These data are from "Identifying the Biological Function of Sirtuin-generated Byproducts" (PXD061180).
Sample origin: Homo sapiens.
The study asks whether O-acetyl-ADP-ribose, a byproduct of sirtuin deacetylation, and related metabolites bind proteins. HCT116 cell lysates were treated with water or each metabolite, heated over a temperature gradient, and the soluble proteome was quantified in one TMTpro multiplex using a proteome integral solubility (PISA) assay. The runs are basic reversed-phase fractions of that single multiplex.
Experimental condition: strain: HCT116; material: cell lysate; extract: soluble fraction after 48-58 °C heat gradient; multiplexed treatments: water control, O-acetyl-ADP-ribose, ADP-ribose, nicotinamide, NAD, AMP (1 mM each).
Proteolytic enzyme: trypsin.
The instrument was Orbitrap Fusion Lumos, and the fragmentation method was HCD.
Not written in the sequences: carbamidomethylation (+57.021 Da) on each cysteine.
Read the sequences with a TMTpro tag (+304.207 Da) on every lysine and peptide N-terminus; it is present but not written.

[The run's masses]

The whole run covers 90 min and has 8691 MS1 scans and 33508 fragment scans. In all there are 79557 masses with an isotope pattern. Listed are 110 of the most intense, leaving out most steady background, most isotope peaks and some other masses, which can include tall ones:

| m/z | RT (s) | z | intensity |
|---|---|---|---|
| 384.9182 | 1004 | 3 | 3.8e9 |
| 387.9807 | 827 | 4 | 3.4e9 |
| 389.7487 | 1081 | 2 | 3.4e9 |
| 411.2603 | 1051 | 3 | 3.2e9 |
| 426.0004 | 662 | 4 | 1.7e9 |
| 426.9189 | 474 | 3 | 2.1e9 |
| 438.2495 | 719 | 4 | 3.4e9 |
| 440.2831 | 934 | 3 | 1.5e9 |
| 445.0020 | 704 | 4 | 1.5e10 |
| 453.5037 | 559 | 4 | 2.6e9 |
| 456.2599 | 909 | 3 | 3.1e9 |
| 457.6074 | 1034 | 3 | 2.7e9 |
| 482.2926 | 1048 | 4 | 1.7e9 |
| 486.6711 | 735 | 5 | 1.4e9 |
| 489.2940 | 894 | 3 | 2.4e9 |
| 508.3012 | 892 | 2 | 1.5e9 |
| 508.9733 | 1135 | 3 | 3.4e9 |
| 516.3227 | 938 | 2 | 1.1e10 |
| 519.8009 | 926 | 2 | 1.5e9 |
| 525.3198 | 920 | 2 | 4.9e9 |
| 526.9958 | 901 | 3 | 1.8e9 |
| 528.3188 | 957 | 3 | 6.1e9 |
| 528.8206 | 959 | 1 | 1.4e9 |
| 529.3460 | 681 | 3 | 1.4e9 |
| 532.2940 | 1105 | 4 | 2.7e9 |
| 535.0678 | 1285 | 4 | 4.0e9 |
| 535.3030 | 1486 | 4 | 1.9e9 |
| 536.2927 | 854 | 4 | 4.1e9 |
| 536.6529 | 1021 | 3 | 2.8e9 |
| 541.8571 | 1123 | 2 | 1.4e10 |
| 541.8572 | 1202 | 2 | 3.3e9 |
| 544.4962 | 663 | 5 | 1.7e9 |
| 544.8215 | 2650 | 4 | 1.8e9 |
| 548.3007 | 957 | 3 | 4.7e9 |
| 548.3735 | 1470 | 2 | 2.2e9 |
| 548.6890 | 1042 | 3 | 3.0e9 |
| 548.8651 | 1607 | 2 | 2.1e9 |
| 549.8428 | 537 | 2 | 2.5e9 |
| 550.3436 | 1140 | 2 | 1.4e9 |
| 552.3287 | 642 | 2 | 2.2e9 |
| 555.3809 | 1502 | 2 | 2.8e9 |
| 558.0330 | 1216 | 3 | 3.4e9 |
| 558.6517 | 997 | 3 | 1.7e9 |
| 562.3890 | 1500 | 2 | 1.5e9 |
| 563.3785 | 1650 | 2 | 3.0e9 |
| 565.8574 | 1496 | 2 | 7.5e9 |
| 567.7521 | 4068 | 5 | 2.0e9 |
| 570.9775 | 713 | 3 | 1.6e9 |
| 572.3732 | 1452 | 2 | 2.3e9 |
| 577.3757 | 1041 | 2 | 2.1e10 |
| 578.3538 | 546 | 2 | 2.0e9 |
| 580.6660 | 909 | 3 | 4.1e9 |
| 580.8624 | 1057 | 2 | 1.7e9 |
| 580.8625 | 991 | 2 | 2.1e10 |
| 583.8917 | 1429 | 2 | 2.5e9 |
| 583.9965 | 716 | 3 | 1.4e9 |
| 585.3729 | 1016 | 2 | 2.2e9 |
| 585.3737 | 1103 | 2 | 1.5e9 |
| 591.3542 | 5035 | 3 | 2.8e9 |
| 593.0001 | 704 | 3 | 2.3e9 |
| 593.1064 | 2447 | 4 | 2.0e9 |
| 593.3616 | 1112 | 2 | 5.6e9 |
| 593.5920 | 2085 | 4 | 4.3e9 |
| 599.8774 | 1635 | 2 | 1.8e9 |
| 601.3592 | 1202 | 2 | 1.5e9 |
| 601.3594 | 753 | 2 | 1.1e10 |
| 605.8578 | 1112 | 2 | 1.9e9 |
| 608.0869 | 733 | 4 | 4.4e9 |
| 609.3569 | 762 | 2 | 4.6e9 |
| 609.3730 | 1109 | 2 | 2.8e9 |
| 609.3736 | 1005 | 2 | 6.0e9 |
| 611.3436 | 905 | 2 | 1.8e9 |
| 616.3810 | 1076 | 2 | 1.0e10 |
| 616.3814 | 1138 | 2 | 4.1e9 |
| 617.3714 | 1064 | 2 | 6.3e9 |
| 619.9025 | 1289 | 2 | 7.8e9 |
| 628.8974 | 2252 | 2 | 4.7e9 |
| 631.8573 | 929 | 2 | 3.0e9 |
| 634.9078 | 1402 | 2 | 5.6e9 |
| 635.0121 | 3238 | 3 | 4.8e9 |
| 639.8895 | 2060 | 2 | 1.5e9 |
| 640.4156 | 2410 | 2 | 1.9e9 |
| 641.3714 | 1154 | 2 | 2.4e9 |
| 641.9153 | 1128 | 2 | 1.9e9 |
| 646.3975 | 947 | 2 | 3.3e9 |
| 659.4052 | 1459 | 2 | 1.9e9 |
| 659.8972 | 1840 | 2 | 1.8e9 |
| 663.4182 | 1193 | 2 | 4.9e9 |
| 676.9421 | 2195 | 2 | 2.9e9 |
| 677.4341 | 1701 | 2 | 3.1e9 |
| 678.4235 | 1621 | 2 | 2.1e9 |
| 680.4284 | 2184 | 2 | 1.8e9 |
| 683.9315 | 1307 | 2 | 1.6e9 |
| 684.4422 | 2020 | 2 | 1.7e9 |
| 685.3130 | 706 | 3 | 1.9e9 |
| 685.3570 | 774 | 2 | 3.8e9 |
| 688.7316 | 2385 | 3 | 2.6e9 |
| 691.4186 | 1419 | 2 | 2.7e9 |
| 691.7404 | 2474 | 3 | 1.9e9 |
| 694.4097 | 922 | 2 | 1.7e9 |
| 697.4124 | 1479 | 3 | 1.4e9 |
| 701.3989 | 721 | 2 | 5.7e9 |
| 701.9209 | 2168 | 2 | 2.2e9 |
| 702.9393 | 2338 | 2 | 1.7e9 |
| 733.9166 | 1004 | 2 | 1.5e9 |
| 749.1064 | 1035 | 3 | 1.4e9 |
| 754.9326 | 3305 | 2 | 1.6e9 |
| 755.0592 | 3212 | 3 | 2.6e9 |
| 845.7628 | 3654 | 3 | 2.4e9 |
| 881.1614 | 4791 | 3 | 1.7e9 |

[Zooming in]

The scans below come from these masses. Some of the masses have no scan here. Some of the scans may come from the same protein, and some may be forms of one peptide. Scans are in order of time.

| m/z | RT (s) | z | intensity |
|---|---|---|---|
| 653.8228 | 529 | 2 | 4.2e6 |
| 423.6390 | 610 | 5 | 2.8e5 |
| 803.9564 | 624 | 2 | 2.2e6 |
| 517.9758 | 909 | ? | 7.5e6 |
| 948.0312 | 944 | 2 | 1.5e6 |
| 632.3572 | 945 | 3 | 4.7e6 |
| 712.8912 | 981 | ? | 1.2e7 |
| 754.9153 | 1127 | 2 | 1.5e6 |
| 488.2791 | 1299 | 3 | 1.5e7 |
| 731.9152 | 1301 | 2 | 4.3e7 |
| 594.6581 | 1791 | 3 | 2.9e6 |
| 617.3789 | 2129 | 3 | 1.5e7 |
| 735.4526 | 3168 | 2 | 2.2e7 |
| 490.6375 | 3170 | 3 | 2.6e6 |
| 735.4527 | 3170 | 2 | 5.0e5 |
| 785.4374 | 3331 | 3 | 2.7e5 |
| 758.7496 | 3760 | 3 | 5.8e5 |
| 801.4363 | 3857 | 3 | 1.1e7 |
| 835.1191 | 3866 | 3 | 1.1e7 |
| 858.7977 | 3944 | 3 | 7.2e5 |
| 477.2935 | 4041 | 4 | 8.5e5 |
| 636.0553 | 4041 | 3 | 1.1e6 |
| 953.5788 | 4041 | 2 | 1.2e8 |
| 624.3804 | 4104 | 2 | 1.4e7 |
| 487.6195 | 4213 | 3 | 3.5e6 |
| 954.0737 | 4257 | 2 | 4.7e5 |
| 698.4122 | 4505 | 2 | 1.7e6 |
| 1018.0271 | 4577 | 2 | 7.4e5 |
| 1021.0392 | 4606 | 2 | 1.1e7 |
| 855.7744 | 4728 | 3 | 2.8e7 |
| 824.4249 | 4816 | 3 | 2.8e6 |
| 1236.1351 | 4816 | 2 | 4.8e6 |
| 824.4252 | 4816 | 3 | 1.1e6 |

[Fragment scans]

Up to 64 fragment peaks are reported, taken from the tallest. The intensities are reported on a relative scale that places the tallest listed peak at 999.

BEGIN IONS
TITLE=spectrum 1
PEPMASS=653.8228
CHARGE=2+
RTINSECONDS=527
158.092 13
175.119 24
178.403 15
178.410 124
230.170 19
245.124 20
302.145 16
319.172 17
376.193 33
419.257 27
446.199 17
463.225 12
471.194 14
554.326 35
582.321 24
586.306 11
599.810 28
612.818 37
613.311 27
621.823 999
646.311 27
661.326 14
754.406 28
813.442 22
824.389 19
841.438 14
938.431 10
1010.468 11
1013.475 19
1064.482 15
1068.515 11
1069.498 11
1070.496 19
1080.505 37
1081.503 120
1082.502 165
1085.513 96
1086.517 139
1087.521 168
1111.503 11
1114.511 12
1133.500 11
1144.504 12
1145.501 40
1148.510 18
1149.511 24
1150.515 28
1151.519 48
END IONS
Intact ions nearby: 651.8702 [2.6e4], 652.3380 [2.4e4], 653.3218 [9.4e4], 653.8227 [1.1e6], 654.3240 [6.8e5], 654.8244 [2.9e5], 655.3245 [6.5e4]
Interpretation: NYATSM(ox)GSR
Assignment confidence: 90%
Source protein: T-complex protein 1 subunit alpha (TCP1, P17987)
Fragment annotation: 621.823 -> prec-CH4SO++; 554.326 -> a2; 754.406 -> b4; 419.257 -> b1; 175.119 -> y1; 582.321 -> b2; 813.442 -> a5; 245.124 -> y2-NH3; 824.389 -> y8-CH4SO; 319.172 -> y3; 302.145 -> y3-NH3; 661.326 -> y7-CH4SO; 841.438 -> b5; 158.092 -> y1-NH3; 1114.511 -> b8-H2O

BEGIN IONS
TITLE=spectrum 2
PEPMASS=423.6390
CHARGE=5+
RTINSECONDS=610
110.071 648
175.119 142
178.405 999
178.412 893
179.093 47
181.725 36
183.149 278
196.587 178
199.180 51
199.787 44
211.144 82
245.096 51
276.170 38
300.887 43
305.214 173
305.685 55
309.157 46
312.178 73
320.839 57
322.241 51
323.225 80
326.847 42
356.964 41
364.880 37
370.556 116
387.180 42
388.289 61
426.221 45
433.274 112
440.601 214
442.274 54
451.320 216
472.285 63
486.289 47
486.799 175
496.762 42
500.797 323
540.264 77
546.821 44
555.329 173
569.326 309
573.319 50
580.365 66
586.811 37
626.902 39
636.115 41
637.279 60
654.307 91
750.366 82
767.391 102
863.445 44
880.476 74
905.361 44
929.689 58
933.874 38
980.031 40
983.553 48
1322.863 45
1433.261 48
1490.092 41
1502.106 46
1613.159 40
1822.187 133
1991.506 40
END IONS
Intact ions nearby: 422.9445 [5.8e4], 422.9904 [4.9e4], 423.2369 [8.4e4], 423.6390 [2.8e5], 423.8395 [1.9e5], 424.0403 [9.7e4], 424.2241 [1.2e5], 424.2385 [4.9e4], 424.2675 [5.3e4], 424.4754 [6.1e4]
Interpretation: SRPLANGHPILNNNHR
Assignment confidence: 99%
Source protein: Ceramide synthase 2 (CERS2, Q96G23)
Fragment annotation: 110.071 -> immonium H; 500.797 -> b7++; 569.326 -> b8++; 305.214 -> whole tag; 175.119 -> y1; 767.391 -> y6; 654.307 -> y5; 750.366 -> y6-NH3; 540.264 -> y4; 880.476 -> y7; 312.178 -> y2; 472.285 -> b6++; 637.279 -> y5-NH3; 983.553 -> b7-NH3; 426.221 -> y3; 863.445 -> y7-NH3

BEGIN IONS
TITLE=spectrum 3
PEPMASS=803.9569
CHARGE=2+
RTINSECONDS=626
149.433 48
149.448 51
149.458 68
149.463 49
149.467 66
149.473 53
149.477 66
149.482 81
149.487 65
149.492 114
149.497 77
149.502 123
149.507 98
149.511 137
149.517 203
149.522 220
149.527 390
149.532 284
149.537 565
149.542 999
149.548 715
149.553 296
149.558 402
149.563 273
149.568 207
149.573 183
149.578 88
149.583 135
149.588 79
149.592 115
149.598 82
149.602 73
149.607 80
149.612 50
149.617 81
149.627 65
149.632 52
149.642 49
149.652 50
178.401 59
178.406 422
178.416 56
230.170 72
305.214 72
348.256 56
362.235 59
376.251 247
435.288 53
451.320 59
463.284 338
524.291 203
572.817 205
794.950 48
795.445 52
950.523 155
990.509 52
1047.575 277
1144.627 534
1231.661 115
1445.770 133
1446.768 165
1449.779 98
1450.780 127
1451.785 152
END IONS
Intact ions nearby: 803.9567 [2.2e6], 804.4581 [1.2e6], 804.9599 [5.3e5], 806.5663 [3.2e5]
Interpretation: ASPPPSSNNK
Assignment confidence: 99%
Source protein: Sterol-4-alpha-carboxylate 3-dehydrogenase, decarboxylating (NSDHL, Q15738)
Fragment annotation: 1144.627 -> y8; 463.284 -> b2; 1047.575 -> y7; 376.251 -> b1; 572.817 -> y8++; 524.291 -> y7++; 950.523 -> y6; 1231.661 -> y9; 305.214 -> whole tag; 451.320 -> y1; 348.256 -> a1; 435.288 -> a2; 795.445 -> prec-NH3++; 794.950 -> prec-H2O++

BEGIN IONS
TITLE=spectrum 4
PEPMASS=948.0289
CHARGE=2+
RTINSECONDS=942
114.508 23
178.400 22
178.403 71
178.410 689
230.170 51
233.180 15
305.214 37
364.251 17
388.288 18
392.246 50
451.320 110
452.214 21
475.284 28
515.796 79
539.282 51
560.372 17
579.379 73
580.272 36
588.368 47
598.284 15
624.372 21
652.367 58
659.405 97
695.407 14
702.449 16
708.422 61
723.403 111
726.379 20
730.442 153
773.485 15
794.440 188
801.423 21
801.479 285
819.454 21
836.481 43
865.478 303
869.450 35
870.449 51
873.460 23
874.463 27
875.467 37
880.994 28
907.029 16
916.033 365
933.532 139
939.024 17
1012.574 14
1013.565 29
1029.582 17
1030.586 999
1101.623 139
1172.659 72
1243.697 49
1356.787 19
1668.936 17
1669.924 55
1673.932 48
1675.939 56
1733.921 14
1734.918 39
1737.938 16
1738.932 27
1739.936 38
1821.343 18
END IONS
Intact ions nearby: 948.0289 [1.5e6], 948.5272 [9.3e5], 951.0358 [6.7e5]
Interpretation: SM(ox)LAAAPPQEQK
Assignment confidence: 99%
Source protein: Polyadenylate-binding protein 4 (PABPC4, Q13310)
Fragment annotation: 1030.586 -> y6; 916.033 -> prec-CH4SO++; 865.478 -> b6; 801.479 -> b6-CH4SO; 794.440 -> b5; 730.442 -> b5-CH4SO; 1101.623 -> y7; 933.532 -> y5; 723.403 -> b4; 451.320 -> y1; 659.405 -> b4-CH4SO; 515.796 -> y6++; 579.379 -> y2; 1172.659 -> y8; 708.422 -> y3; 652.367 -> b3; 539.282 -> b2; 392.246 -> b1; 1243.697 -> y9; 588.368 -> b3-CH4SO; 836.481 -> y4; 305.214 -> whole tag; 580.272 -> int PPQEQ; 1013.565 -> y6-NH3; 475.284 -> b2-CH4SO; 819.454 -> y4-NH3; 452.214 -> int PPQE; 624.372 -> a3; 1356.787 -> y10; 939.024 -> prec-H2O++; 364.251 -> a1; 695.407 -> a4; 1012.574 -> y6-H2O

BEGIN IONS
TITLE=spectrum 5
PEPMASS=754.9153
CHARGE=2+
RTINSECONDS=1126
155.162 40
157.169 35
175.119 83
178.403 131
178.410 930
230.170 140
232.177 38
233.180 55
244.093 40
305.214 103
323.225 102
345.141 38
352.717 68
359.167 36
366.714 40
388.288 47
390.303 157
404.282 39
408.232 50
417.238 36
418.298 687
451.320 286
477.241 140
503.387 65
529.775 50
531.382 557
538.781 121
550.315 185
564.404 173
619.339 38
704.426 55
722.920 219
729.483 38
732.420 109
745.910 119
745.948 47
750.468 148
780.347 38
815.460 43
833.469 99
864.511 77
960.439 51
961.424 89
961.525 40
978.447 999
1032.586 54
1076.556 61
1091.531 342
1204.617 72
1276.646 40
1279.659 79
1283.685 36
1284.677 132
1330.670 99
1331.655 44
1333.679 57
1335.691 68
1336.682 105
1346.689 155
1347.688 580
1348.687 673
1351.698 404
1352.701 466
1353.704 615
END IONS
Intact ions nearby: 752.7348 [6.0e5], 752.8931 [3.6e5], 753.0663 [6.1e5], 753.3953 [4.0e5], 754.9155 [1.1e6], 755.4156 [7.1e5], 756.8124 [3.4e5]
Interpretation: LIPTSSETNSR
Assignment confidence: 99%
Source protein: Outer kinetochore KNL1 complex subunit KNL1 (KNL1, Q8NG31)
Fragment annotation: 978.447 -> y9; 418.298 -> b1; 531.382 -> b2; 1091.531 -> y10; 390.303 -> a1; 477.241 -> y4; 745.910 -> prec-H2O++; 305.214 -> whole tag; 961.424 -> y9-NH3; 175.119 -> y1; 503.387 -> a2; 1032.586 -> b7; 960.439 -> y9-H2O; 729.483 -> b4; 780.347 -> y7; 345.141 -> int ETN; 359.167 -> y3-NH3

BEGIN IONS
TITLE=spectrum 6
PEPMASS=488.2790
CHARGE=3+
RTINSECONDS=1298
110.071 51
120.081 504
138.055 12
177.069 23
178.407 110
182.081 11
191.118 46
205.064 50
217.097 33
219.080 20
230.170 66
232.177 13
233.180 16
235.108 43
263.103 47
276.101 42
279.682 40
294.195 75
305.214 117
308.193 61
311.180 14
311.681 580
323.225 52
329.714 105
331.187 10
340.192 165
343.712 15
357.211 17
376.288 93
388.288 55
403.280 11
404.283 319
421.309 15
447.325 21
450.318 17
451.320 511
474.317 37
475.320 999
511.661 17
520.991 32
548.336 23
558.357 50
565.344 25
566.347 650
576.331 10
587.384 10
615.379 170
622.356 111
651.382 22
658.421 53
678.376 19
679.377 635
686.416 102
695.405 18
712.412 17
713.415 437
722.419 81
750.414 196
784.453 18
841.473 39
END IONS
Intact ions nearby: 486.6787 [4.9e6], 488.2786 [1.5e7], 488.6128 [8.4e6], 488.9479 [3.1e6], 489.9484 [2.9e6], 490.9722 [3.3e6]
Interpretation: VAM(ox)GAFDK
Assignment confidence: 99%
Source protein: Medium-chain specific acyl-CoA dehydrogenase, mitochondrial (ACADM, P11310)
Fragment annotation: 475.320 -> b2; 566.347 -> y2; 679.377 -> b4; 451.320 -> y1; 120.081 -> immonium F; 713.415 -> y3; 404.283 -> b1; 750.414 -> b5; 615.379 -> b4-CH4SO; 305.214 -> whole tag; 622.356 -> b3; 686.416 -> b5-CH4SO; 376.288 -> a1; 722.419 -> a5; 558.357 -> b3-CH4SO; 205.064 -> int M(ox)G; 263.103 -> int FD; 235.108 -> int FD-CO; 276.101 -> int AM(ox)G; 841.473 -> y5; 177.069 -> int M(ox)G-CO; 548.336 -> y2-H2O; 651.382 -> a4; 447.325 -> a2; 219.080 -> int AM(ox); 695.405 -> y3-H2O; 784.453 -> y4; 357.211 -> y3++

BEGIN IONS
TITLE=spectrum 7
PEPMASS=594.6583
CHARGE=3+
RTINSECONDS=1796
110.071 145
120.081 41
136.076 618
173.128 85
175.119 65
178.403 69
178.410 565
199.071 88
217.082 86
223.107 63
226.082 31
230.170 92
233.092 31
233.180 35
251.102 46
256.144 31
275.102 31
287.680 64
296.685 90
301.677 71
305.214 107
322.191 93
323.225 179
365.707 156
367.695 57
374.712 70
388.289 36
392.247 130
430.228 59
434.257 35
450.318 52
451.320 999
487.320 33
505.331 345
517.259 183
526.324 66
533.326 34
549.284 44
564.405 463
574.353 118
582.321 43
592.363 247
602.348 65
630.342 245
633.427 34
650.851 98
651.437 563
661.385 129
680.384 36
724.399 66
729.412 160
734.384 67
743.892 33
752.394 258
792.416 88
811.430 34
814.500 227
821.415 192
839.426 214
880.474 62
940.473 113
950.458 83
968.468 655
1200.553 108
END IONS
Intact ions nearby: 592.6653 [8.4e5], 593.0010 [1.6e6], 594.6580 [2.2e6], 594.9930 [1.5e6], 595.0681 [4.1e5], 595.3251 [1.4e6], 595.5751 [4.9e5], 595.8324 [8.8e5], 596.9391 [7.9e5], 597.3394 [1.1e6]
Interpretation: SLSCSEYSLK
Assignment confidence: 99%
Source protein: Copper homeostasis protein cutC homolog (CUTC, Q9NTM9)
Fragment annotation: 451.320 -> y1; 968.468 -> b6; 136.076 -> immonium Y; 651.437 -> y3; 564.405 -> y2; 505.331 -> b2; 752.394 -> b4; 592.363 -> b3; 814.500 -> y4; 839.426 -> b5; 821.415 -> b5-H2O; 392.247 -> b1; 574.353 -> b3-H2O; 940.473 -> a6; 1200.553 -> b8-H2O; 305.214 -> whole tag; 199.071 -> int SE-H2O; 217.082 -> int SE; 950.458 -> b6-H2O; 734.384 -> b4-H2O; 724.399 -> a4; 223.107 -> int YS-CO; 251.102 -> int YS; 633.427 -> y3-H2O; 811.430 -> a5; 487.320 -> b2-H2O; 233.092 -> int YS-H2O

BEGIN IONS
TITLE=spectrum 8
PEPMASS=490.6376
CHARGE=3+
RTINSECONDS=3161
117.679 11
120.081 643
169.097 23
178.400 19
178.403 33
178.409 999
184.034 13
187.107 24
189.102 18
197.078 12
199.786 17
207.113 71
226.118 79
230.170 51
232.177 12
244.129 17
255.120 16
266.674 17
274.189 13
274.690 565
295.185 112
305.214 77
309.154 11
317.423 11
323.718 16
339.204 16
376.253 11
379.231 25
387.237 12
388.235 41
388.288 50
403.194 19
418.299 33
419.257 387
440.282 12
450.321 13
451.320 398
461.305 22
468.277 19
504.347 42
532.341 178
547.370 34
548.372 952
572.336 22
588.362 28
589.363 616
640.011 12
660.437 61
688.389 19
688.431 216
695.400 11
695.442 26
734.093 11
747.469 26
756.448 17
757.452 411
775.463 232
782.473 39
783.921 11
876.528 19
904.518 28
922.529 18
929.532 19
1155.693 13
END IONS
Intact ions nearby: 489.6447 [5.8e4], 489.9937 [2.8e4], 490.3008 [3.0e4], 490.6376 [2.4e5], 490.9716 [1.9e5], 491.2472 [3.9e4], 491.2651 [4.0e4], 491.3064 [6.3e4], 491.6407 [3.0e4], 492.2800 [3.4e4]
Interpretation: NLGVSFPK
Assignment confidence: 99%
Source protein: Outer kinetochore KNL1 complex subunit KNL1 (KNL1, Q8NG31)
Fragment annotation: 548.372 -> y2; 120.081 -> immonium F; 589.363 -> b3; 274.690 -> y2++; 757.452 -> b5-H2O; 451.320 -> y1; 419.257 -> b1; 775.463 -> b5; 688.431 -> b4; 532.341 -> b2; 226.118 -> int GVS-H2O; 305.214 -> whole tag; 660.437 -> a4; 504.347 -> a2; 782.473 -> y4; 904.518 -> b6-H2O; 695.442 -> y3; 747.469 -> a5; 187.107 -> int VS; 169.097 -> int VS-H2O; 572.336 -> b3-NH3; 922.529 -> b6; 244.129 -> int GVS

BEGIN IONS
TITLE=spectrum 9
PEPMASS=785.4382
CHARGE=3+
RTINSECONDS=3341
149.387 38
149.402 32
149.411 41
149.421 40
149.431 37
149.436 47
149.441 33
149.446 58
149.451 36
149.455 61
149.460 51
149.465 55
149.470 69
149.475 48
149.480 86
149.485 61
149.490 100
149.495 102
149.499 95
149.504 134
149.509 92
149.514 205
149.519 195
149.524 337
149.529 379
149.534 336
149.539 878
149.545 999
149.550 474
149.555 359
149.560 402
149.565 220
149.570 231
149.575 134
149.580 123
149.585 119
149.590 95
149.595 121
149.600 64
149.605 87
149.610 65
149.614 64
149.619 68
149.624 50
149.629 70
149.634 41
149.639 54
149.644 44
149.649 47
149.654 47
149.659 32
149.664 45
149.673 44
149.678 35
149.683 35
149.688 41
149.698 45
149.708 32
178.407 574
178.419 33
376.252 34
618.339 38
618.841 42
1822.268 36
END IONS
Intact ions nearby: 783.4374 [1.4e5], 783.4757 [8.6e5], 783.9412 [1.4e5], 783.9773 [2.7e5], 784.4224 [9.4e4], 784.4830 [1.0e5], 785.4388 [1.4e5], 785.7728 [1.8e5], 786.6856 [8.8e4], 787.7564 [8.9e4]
Interpretation: APPNATLEHFYLTSGK
Assignment confidence: 50%
Alternatives: HRPGCRGPPGSPVIRGPPR (15%)
The evidence is split between these peptides.
Source protein: Ceramide synthase 2 (CERS2, Q96G23), if the peptide is right
Fragment annotation (best match): 618.841 -> b9++ isotope; 618.339 -> b9++; 376.252 -> b1

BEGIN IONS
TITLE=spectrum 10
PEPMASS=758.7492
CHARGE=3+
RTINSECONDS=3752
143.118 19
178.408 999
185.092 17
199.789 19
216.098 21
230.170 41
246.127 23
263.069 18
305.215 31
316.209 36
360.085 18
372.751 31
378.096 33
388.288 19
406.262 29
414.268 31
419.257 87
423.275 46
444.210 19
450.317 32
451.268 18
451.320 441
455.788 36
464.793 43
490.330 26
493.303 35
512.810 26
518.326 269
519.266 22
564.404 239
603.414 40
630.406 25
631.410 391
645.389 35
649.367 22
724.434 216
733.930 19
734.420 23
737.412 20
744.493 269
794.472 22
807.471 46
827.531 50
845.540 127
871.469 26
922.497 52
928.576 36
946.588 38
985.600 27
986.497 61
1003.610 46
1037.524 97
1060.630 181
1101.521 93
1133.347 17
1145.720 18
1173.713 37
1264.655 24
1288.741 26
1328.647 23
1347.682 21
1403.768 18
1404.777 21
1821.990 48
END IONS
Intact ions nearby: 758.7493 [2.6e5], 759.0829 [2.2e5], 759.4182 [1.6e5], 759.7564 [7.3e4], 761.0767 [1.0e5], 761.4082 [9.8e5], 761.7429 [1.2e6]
Interpretation: NVILTTGGIDDM(ox)CLK
Assignment confidence: 99%
Source protein: T-complex protein 1 subunit alpha (TCP1, P17987)
Fragment annotation: 451.320 -> y1; 631.410 -> b3; 744.493 -> b4; 518.326 -> b2; 564.404 -> y2; 724.434 -> y3; 1060.630 -> b8; 845.540 -> b5; 1037.524 -> y6-CH4SO; 1101.521 -> y6; 419.257 -> b1; 986.497 -> y5; 922.497 -> y5-CH4SO; 827.531 -> b5-H2O; 807.471 -> y4-CH4SO; 1003.610 -> b7; 603.414 -> a3; 946.588 -> b6; 1173.713 -> b9; 928.576 -> b6-H2O; 378.096 -> int DDM(ox); 305.215 -> whole tag; 985.600 -> b7-H2O; 490.330 -> a2; 871.469 -> y4; 1288.741 -> b10; 1264.655 -> y9-CH4SO; 1328.647 -> y9; 1404.777 -> b11 isotope; 216.098 -> int TGG; 737.412 -> prec-CH4SO+++; 1403.768 -> b11; 263.069 -> int DM(ox); 1145.720 -> a9

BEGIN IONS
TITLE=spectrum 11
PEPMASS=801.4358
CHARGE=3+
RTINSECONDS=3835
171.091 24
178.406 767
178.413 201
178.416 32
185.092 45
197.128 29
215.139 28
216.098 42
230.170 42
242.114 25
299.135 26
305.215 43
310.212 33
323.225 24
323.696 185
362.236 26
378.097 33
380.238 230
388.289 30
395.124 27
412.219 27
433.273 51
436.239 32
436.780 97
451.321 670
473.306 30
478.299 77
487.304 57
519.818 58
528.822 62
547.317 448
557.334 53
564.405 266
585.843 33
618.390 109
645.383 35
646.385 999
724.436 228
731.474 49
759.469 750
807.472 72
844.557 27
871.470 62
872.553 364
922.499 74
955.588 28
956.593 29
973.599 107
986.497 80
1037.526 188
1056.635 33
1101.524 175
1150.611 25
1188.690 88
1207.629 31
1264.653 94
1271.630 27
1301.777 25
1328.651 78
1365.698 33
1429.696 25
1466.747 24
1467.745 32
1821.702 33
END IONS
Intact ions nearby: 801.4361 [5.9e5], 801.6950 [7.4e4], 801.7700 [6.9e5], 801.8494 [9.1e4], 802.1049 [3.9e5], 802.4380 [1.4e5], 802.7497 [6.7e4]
Compared with scan 10, the neutral mass is about 128.06 Da heavier. The peaks in common include scan 10's y1, y2, y3, y4, y5, y6 and y9. Shifted by that mass: that scan's b1 to 547.317 (b3 here), b2 to 646.385 (b4 here), b3 to 759.469 (b5 here), b4 to 872.553 (b6 here), b5 to 973.599 (b7 here).
Interpretation: GANVILTTGGIDDM(ox)CLK
Assignment confidence: 99%
Source protein: T-complex protein 1 subunit alpha (TCP1, P17987)
Fragment annotation: 646.385 -> b4; 759.469 -> b5; 451.321 -> y1; 547.317 -> b3; 872.553 -> b6; 564.405 -> y2; 724.436 -> y3; 1037.526 -> y6-CH4SO; 1101.524 -> y6; 618.390 -> a4; 973.599 -> b7; 1264.653 -> y9-CH4SO; 1188.690 -> b10; 986.497 -> y5; 1328.651 -> y9; 922.499 -> y5-CH4SO; 807.472 -> y4-CH4SO; 871.470 -> y4; 433.273 -> b2; 731.474 -> a5; 305.215 -> whole tag; 216.098 -> int TGG; 1365.698 -> y10-CH4SO; 1056.635 -> b8-H2O; 378.097 -> int DDM(ox); 1467.745 -> y11-CH4SO isotope; 436.239 -> y4++; 1207.629 -> y8-CH4SO; 197.128 -> int LT-H2O; 956.593 -> b7-H2O isotope; 215.139 -> int LT; 955.588 -> b7-H2O; 1271.630 -> y8; 844.557 -> a6; 362.236 -> b1; 1429.696 -> y10; 1150.611 -> y7-CH4SO; 1301.777 -> b11; 1466.747 -> y11-CH4SO

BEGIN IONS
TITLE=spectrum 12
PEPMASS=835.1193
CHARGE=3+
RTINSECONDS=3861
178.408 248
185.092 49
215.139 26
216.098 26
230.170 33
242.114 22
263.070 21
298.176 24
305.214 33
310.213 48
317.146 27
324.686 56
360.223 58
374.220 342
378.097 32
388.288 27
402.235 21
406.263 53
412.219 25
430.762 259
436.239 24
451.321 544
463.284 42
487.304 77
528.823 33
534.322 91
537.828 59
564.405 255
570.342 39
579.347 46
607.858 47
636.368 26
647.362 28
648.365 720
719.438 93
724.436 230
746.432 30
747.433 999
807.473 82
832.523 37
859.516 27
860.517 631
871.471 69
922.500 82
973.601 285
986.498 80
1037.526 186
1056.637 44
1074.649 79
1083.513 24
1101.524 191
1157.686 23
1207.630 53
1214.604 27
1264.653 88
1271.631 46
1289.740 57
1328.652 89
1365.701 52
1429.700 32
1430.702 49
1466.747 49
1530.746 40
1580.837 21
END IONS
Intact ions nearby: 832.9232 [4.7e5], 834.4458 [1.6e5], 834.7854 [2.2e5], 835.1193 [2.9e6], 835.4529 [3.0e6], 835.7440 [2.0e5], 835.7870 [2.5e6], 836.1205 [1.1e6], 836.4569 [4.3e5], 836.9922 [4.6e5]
Relative to scan 11, this peptide measures about 101.05 Da heavier. Recurring here: scan 11's y3, y4, y4++, y5, y6, y8, y9 and y10. Shifted by that mass: scan 11's b1 to 463.284 (b2 here), b2 to 534.322 (b3 here), b3 to 648.365 (b4 here), b4 to 747.433 (b5 here), b5 to 860.517 (b6 here).
Interpretation: TGANVILTTGGIDDM(ox)CLK
Assignment confidence: 99%
Source protein: T-complex protein 1 subunit alpha (TCP1, P17987)
Fragment annotation: 747.433 -> b5; 648.365 -> b4; 860.517 -> b6; 451.321 -> y1; 973.601 -> b7; 564.405 -> y2; 724.436 -> y3; 1101.524 -> y6; 1037.526 -> y6-CH4SO; 719.438 -> a5; 534.322 -> b3; 1328.652 -> y9; 1264.653 -> y9-CH4SO; 807.473 -> y4-CH4SO; 922.500 -> y5-CH4SO; 986.498 -> y5; 1074.649 -> b8; 871.471 -> y4; 1289.740 -> b11; 1207.630 -> y8-CH4SO; 406.263 -> b1; 1365.701 -> y10-CH4SO; 1430.702 -> y10 isotope; 1466.747 -> y11-CH4SO; 1271.631 -> y8; 1056.637 -> b8-H2O; 463.284 -> b2; 1530.746 -> y11; 832.523 -> a6; 305.214 -> whole tag; 1429.700 -> y10; 378.097 -> int DDM(ox); 317.146 -> int TTGG; 1214.604 -> y7; 216.098 -> int TGG; 215.139 -> int LT; 436.239 -> y4++; 1083.513 -> y6-H2O; 1157.686 -> b9-H2O; 263.070 -> int DM(ox)

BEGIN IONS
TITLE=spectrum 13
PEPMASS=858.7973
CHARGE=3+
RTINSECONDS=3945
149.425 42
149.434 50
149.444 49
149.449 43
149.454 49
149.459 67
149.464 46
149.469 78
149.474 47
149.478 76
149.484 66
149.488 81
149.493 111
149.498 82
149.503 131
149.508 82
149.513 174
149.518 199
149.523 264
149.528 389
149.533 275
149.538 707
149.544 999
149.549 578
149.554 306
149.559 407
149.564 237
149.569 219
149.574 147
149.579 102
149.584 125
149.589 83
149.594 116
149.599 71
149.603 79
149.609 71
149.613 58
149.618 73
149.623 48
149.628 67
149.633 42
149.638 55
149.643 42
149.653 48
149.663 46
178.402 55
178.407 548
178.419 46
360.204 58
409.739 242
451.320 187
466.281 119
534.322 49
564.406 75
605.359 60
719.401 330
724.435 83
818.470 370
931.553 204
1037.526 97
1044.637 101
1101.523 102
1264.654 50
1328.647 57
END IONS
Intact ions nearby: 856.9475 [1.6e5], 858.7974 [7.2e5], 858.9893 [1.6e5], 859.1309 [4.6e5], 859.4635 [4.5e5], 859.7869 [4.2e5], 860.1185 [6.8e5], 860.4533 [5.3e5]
Compared with scan 12, the neutral mass is about 71.03 Da heavier. Recurring here: scan 12's y1, y2, y3, y6 and y9. Shifted by that mass: that scan's b2 to 534.322 (b3 here), b3 to 605.359 (b4 here), b4 to 719.401 (b5 here), b5 to 818.470 (b6 here), b6 to 931.553 (b7 here).
Interpretation: ATGANVILTTGGIDDM(ox)CLK
Assignment confidence: 99%
Source protein: T-complex protein 1 subunit alpha (TCP1, P17987)
Fragment annotation: 818.470 -> b6; 719.401 -> b5; 931.553 -> b7; 451.320 -> y1; 1101.523 -> y6; 1044.637 -> b8; 1037.526 -> y6-CH4SO; 724.435 -> y3; 564.406 -> y2; 605.359 -> b4; 1328.647 -> y9; 1264.654 -> y9-CH4SO; 534.322 -> b3

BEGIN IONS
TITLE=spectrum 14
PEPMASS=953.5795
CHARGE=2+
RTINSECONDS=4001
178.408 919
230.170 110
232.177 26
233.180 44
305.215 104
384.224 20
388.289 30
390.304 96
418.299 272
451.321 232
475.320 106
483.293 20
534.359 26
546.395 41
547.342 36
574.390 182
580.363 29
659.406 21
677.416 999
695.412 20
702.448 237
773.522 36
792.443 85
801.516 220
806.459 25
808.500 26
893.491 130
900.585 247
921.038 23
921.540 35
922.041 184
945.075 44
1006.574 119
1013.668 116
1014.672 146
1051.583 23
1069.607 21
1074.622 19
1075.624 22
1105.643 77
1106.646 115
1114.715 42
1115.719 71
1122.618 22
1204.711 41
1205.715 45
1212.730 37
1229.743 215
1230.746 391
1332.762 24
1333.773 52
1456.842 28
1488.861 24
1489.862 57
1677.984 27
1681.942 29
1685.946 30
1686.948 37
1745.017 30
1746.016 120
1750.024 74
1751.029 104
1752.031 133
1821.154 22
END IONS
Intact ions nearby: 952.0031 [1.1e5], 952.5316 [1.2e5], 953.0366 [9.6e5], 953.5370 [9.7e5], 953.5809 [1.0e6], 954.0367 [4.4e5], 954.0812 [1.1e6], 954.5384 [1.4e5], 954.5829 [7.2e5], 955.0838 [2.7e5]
Interpretation: LGVQVVITDPEK
Assignment confidence: 99%
Source protein: T-complex protein 1 subunit alpha (TCP1, P17987)
Fragment annotation: 677.416 -> y3; 418.299 -> b1; 900.585 -> b6; 702.448 -> b4; 451.321 -> y1; 801.516 -> b5; 1229.743 -> b9; 574.390 -> b3; 1014.672 -> b7 isotope; 893.491 -> y5; 1006.574 -> y6; 1013.668 -> b7; 475.320 -> b2; 305.215 -> whole tag; 390.304 -> a1; 792.443 -> y4; 1105.643 -> y7; 1205.715 -> y8 isotope; 945.075 -> prec-NH3++; 1114.715 -> b8; 546.395 -> a3; 1204.711 -> y8; 773.522 -> a5; 580.363 -> y2; 1488.861 -> y11; 1332.762 -> y9; 659.406 -> y3-H2O; 384.224 -> int GVQV

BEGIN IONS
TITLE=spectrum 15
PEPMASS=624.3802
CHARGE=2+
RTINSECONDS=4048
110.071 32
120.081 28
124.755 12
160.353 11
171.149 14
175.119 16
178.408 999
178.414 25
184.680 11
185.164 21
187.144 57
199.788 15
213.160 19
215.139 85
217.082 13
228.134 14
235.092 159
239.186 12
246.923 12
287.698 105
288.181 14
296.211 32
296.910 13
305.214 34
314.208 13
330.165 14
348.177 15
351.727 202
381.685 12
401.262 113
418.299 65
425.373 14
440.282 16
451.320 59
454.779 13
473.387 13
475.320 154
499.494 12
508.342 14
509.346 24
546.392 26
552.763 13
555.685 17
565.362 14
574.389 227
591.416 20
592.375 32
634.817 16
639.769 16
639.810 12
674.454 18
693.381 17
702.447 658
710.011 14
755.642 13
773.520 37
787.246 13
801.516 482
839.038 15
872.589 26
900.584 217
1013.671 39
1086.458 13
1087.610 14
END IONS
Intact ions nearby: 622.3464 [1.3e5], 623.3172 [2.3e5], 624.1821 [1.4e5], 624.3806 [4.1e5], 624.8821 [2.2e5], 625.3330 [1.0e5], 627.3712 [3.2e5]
Relative to scan 14, this peptide measures about 658.40 Da lighter. Recurring here: scan 14's b1, b2, b3, b4, b5, b6 and b7. Moved by the same mass: scan 14's y5 to 235.092 (y2 here), y6 to 348.177 (y3 here).
Interpretation: LGVQVVITD
Assignment confidence: 99%
Source protein: T-complex protein 1 subunit alpha (TCP1, P17987)
Fragment annotation: 702.447 -> b4; 801.516 -> b5; 574.389 -> b3; 900.584 -> b6; 235.092 -> y2; 475.320 -> b2; 215.139 -> int IT; 418.299 -> b1; 187.144 -> int IT-CO; 1013.671 -> b7; 773.520 -> a5; 305.214 -> whole tag; 872.589 -> a6; 546.392 -> a3; 185.164 -> int VI-CO; 213.160 -> int VI; 674.454 -> a4; 348.177 -> y3; 228.134 -> int VQ; 330.165 -> y3-H2O; 314.208 -> int VIT; 217.082 -> y2-H2O

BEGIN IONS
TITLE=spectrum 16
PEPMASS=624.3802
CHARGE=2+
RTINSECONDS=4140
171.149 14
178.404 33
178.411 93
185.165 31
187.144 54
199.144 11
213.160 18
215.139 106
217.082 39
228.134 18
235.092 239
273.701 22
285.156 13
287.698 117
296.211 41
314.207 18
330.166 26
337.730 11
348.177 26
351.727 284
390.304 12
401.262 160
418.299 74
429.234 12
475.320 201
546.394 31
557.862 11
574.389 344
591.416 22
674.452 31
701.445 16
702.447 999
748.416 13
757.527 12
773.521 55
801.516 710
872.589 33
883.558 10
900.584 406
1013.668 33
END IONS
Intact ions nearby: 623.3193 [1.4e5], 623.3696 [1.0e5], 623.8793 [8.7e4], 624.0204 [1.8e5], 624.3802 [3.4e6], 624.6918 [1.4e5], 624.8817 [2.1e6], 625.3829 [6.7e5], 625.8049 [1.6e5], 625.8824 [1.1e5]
The same precursor as scan 15, but 2 min later. The peaks in common include that scan's b2, b3, b4, b5, b6, b7, y2 and y3.
Interpretation: LGVQVVITD
Assignment confidence: 99%
Source protein: T-complex protein 1 subunit alpha (TCP1, P17987)
Fragment annotation: 702.447 -> b4; 801.516 -> b5; 900.584 -> b6; 574.389 -> b3; 235.092 -> y2; 475.320 -> b2; 215.139 -> int IT; 418.299 -> b1; 773.521 -> a5; 187.144 -> int IT-CO; 217.082 -> y2-H2O; 1013.668 -> b7; 872.589 -> a6; 185.165 -> int VI-CO; 674.452 -> a4; 546.394 -> a3; 348.177 -> y3; 330.166 -> y3-H2O; 314.207 -> int VIT; 228.134 -> int VQ; 213.160 -> int VI; 171.149 -> int VV-CO; 285.156 -> int GVQ; 390.304 -> a1; 429.234 -> y4-H2O; 199.144 -> int VV; 883.558 -> b6-NH3

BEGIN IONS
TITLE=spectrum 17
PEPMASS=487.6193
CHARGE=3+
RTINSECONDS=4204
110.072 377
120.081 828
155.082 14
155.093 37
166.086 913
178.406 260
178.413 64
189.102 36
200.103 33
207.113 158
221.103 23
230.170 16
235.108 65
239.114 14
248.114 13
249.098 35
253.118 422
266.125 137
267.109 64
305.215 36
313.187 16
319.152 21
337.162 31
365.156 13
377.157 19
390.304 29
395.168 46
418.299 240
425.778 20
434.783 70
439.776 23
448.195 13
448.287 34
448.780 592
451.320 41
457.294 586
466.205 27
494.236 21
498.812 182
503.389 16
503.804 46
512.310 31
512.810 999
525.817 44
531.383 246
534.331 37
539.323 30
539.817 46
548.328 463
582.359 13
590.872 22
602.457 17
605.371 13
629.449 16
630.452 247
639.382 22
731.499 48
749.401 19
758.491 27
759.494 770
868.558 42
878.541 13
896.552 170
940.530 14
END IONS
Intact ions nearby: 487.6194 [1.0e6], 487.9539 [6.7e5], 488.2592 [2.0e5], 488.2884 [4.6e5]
Interpretation: LLVEHQAISF
Assignment confidence: 99%
Source protein: Medium-chain specific acyl-CoA dehydrogenase, mitochondrial (ACADM, P11310)
Fragment annotation: 512.810 -> b6++; 166.086 -> y1; 120.081 -> immonium F; 759.494 -> b4; 448.780 -> b5++; 548.328 -> b7++; 253.118 -> y2; 110.072 -> immonium H; 630.452 -> b3; 531.383 -> b2; 418.299 -> b1; 896.552 -> b5; 266.125 -> int HQ; 235.108 -> y2-H2O; 267.109 -> int EH; 731.499 -> a4; 539.817 -> b7-NH3++; 503.804 -> b6-H2O++; 395.168 -> int EHQ; 868.558 -> a5; 305.215 -> whole tag; 249.098 -> int EH-H2O; 200.103 -> int QA; 337.162 -> int HQA; 539.323 -> b7-H2O++; 390.304 -> a1; 466.205 -> int EHQA; 439.776 -> b5-H2O++; 639.382 -> b9-H2O++; 494.236 -> int VEHQ; 377.157 -> int EHQ-H2O; 602.457 -> a3; 503.389 -> a2; 313.187 -> int QAI; 239.114 -> int EH-CO; 878.541 -> b5-H2O

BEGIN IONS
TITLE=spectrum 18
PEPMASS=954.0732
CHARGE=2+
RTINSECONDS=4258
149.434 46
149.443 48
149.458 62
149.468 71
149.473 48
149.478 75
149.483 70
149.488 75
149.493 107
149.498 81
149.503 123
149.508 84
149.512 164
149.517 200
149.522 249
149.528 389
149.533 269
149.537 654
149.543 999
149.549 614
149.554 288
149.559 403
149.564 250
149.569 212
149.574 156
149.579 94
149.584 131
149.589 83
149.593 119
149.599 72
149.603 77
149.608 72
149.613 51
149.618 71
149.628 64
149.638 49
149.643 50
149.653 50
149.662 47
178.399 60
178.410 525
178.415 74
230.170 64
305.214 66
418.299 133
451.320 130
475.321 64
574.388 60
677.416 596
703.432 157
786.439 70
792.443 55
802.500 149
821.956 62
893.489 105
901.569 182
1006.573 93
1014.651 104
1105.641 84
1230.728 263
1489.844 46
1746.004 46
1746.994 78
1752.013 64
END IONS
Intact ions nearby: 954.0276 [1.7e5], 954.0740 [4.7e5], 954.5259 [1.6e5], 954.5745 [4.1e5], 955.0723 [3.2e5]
Compared with scan 14, this peptide measures about 0.99 Da heavier. The peaks in common include scan 14's b2, b3, y1, y3, y4, y5, y6 and y7. Shifted by that mass: that scan's b4 to 703.432, b5 to 802.500, b6 to 901.569, b7 to 1014.651, b9 to 1230.728.
Interpretation: LGVQ(deam)VVITDPEK
Assignment confidence: 99%
Source protein: T-complex protein 1 subunit alpha (TCP1, P17987)
Fragment annotation: 677.416 -> y3; 1230.728 -> b9; 901.569 -> b6; 703.432 -> b4; 802.500 -> b5; 418.299 -> b1; 451.320 -> y1; 893.489 -> y5; 1014.651 -> b7; 1006.573 -> y6; 1105.641 -> y7; 305.214 -> whole tag; 475.321 -> b2; 574.388 -> b3; 792.443 -> y4; 1489.844 -> y11

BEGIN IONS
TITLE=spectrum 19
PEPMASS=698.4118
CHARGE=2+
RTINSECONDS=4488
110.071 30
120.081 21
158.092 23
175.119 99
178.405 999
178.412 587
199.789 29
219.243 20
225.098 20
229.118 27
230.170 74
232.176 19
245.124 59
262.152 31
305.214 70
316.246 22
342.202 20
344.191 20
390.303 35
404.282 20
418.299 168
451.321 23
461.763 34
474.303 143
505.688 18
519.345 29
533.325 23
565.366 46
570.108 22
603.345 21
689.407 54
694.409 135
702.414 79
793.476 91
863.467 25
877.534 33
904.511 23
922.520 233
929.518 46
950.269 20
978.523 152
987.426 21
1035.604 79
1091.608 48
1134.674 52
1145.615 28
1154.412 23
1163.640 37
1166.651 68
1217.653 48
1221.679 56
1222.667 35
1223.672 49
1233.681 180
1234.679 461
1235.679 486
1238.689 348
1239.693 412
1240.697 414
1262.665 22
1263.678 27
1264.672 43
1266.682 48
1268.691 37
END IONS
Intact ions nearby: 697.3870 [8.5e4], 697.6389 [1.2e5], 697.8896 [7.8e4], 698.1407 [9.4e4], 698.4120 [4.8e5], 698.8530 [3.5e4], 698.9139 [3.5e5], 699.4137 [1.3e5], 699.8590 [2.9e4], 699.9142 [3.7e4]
Interpretation: LFEVELVSR
Assignment confidence: 99%
Source protein: Peptidyl-prolyl cis-trans isomerase FKBP10 (FKBP10, Q96AY3)
Fragment annotation: 922.520 -> b5; 418.299 -> b1; 978.523 -> y8; 474.303 -> y4; 694.409 -> b3; 175.119 -> y1; 793.476 -> b4; 702.414 -> y6; 1035.604 -> b6; 305.214 -> whole tag; 245.124 -> y2-NH3; 689.407 -> prec-H2O++; 1134.674 -> b7; 565.366 -> b2; 390.303 -> a1; 262.152 -> y2; 158.092 -> y1-NH3; 904.511 -> b5-H2O; 120.081 -> immonium F; 603.345 -> y5; 344.191 -> y3-NH3; 342.202 -> int VEL

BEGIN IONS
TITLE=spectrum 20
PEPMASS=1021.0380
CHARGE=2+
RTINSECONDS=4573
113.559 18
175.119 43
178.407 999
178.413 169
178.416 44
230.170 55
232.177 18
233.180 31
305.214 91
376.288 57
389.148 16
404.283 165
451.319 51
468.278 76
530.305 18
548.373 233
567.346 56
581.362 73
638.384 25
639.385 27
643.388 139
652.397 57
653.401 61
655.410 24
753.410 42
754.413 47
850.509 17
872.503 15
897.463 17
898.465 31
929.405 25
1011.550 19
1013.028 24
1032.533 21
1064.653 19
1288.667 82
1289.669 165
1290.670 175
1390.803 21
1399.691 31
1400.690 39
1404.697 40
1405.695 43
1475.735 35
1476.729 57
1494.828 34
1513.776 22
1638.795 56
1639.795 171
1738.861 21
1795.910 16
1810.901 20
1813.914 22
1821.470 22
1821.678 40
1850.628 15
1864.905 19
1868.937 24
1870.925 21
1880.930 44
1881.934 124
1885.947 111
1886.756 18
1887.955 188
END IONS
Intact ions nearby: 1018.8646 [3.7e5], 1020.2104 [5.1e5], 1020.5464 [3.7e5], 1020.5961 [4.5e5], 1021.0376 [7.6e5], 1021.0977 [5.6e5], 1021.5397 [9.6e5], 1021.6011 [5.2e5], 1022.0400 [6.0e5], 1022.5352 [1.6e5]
Interpretation: unassigned

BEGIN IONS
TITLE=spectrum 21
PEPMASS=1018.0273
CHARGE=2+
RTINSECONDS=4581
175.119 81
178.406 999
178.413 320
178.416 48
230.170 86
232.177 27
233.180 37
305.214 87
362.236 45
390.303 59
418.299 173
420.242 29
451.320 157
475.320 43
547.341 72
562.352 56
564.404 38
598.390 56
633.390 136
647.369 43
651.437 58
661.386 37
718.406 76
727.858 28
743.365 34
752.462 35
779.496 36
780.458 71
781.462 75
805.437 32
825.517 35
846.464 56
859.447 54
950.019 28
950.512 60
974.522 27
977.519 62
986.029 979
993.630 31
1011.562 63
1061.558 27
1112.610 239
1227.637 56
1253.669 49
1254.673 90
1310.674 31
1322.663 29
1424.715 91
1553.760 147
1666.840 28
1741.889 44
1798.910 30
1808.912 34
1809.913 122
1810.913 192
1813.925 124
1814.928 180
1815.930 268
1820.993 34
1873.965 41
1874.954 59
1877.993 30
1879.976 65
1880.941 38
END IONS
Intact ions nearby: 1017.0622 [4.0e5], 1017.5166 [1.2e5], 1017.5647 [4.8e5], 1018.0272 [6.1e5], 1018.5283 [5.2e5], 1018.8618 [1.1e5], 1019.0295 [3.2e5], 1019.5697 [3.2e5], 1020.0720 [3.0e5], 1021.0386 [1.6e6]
Interpretation: IENM(ox)DTFSNLLYVR
Assignment confidence: 90%
Source protein: Cell division cycle protein 23 homolog (CDC23, Q9UJX2)
Fragment annotation: 986.029 -> prec-CH4SO++; 1112.610 -> y9; 418.299 -> b1; 1553.760 -> y13-CH4SO; 633.390 -> a3; 1424.715 -> y12-CH4SO; 305.214 -> whole tag; 175.119 -> y1; 547.341 -> b2; 1011.562 -> y8; 390.303 -> a1; 1227.637 -> y10; 859.447 -> b5-CH4SO; 661.386 -> b3; 1310.674 -> y11-CH4SO

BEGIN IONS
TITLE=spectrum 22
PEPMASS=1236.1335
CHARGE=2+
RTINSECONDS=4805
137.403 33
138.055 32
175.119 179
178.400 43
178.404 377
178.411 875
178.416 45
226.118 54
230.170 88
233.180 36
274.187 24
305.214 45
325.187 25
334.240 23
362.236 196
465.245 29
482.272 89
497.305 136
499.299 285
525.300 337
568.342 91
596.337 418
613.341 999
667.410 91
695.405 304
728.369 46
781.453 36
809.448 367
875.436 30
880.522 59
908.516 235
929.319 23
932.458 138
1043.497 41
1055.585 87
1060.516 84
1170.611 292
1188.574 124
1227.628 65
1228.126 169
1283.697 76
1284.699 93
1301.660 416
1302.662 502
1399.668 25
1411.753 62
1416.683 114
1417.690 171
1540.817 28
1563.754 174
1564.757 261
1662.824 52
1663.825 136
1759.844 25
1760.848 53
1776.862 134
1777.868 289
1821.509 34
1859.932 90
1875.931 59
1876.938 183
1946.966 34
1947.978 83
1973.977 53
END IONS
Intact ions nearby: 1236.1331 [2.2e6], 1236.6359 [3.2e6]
Interpretation: GYAVNVFDIQQGFDNPQVR
Assignment confidence: 99%
Source protein: Sterol-4-alpha-carboxylate 3-dehydrogenase, decarboxylating (NSDHL, Q15738)
Fragment annotation: 613.341 -> y5; 1302.662 -> y11 isotope; 596.337 -> b3; 1301.660 -> y11; 809.448 -> b5; 525.300 -> b2; 695.405 -> b4; 1170.611 -> b8; 499.299 -> y4; 1564.757 -> y13 isotope; 908.516 -> b6; 362.236 -> b1; 175.119 -> y1; 1563.754 -> y13; 1417.690 -> y12 isotope; 1228.126 -> prec-NH3++ isotope; 932.458 -> y8; 497.305 -> a2; 1776.862 -> y15; 1188.574 -> y10; 1416.683 -> y12; 1284.699 -> b9 isotope; 568.342 -> a3; 667.410 -> a4; 482.272 -> y4-NH3; 1055.585 -> b7; 1060.516 -> y9; 1283.697 -> b9; 1227.628 -> prec-NH3++; 1411.753 -> b10; 1875.931 -> y16; 880.522 -> a6; 226.118 -> int PQ; 1662.824 -> y14; 728.369 -> y6; 305.214 -> whole tag; 1043.497 -> y9-NH3; 781.453 -> a5; 1946.966 -> y17; 875.436 -> y7; 325.187 -> int PQV; 1759.844 -> y15-NH3; 1399.668 -> y12-NH3; 274.187 -> y2; 334.240 -> a1

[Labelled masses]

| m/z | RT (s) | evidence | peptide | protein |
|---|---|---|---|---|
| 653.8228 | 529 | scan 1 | NYATSM(ox)GSR | TCP1 |
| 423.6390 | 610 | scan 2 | SRPLANGHPILNNNHR | CERS2 |
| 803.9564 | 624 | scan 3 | ASPPPSSNNK | NSDHL |
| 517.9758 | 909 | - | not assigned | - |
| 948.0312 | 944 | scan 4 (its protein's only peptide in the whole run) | SM(ox)LAAAPPQEQK | PABPC4 (rests on one peptide) |
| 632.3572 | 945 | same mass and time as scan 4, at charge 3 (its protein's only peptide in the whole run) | SM(ox)LAAAPPQEQK | PABPC4 (rests on one peptide) |
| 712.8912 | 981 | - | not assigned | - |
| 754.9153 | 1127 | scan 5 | LIPTSSETNSR | KNL1 |
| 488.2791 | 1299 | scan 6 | VAM(ox)GAFDK | ACADM |
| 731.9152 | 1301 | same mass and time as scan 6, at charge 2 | VAM(ox)GAFDK | ACADM |
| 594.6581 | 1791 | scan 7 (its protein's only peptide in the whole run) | SLSCSEYSLK | CUTC (rests on one peptide) |
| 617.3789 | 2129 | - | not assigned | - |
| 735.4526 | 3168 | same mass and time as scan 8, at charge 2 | NLGVSFPK | KNL1 |
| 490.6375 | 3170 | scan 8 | NLGVSFPK | KNL1 |
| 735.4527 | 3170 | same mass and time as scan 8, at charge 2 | NLGVSFPK | KNL1 |
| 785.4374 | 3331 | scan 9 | APPNATLEHFYLTSGK (uncertain) | CERS2, if the peptide is right |
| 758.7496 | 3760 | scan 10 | NVILTTGGIDDM(ox)CLK | TCP1 |
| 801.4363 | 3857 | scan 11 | GANVILTTGGIDDM(ox)CLK | TCP1 |
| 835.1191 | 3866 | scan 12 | TGANVILTTGGIDDM(ox)CLK | TCP1 |
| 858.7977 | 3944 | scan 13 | ATGANVILTTGGIDDM(ox)CLK | TCP1 |
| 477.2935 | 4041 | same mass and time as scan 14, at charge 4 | LGVQVVITDPEK | TCP1 |
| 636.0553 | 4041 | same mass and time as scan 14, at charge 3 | LGVQVVITDPEK | TCP1 |
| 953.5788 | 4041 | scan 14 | LGVQVVITDPEK | TCP1 |
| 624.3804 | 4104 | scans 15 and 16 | LGVQVVITD | TCP1 |
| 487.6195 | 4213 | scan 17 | LLVEHQAISF | ACADM |
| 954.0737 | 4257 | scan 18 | LGVQ(deam)VVITDPEK | TCP1 |
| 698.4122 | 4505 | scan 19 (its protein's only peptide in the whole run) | LFEVELVSR | FKBP10 (rests on one peptide) |
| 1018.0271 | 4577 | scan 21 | IENM(ox)DTFSNLLYVR | CDC23 |
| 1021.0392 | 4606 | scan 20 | not assigned | - |
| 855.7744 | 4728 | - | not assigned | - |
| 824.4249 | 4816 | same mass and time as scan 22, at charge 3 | GYAVNVFDIQQGFDNPQVR | NSDHL |
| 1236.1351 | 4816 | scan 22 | GYAVNVFDIQQGFDNPQVR | NSDHL |
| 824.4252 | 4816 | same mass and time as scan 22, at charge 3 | GYAVNVFDIQQGFDNPQVR | NSDHL |

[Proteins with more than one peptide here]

- Scans 1, 10, 11, 12, 13, 14, 15, 16 and 18: 7 peptides of T-complex protein 1 subunit alpha (TCP1, P17987). These scans cover residues 248-259, 280-298 and 425-433 of its 556 residues.
- Scans 3 and 22: 2 peptides of Sterol-4-alpha-carboxylate 3-dehydrogenase, decarboxylating (NSDHL, Q15738). These scans cover residues 61-79 and 105-114 of its 373 residues.
- Scans 5 and 8: 2 peptides of Outer kinetochore KNL1 complex subunit KNL1 (KNL1, Q8NG31). These scans cover residues 320-330 and 1222-1229 of its 2342 residues.
- Scans 6 and 17: 2 peptides of Medium-chain specific acyl-CoA dehydrogenase, mitochondrial (ACADM, P11310). These scans cover residues 272-279 and 312-321 of its 421 residues.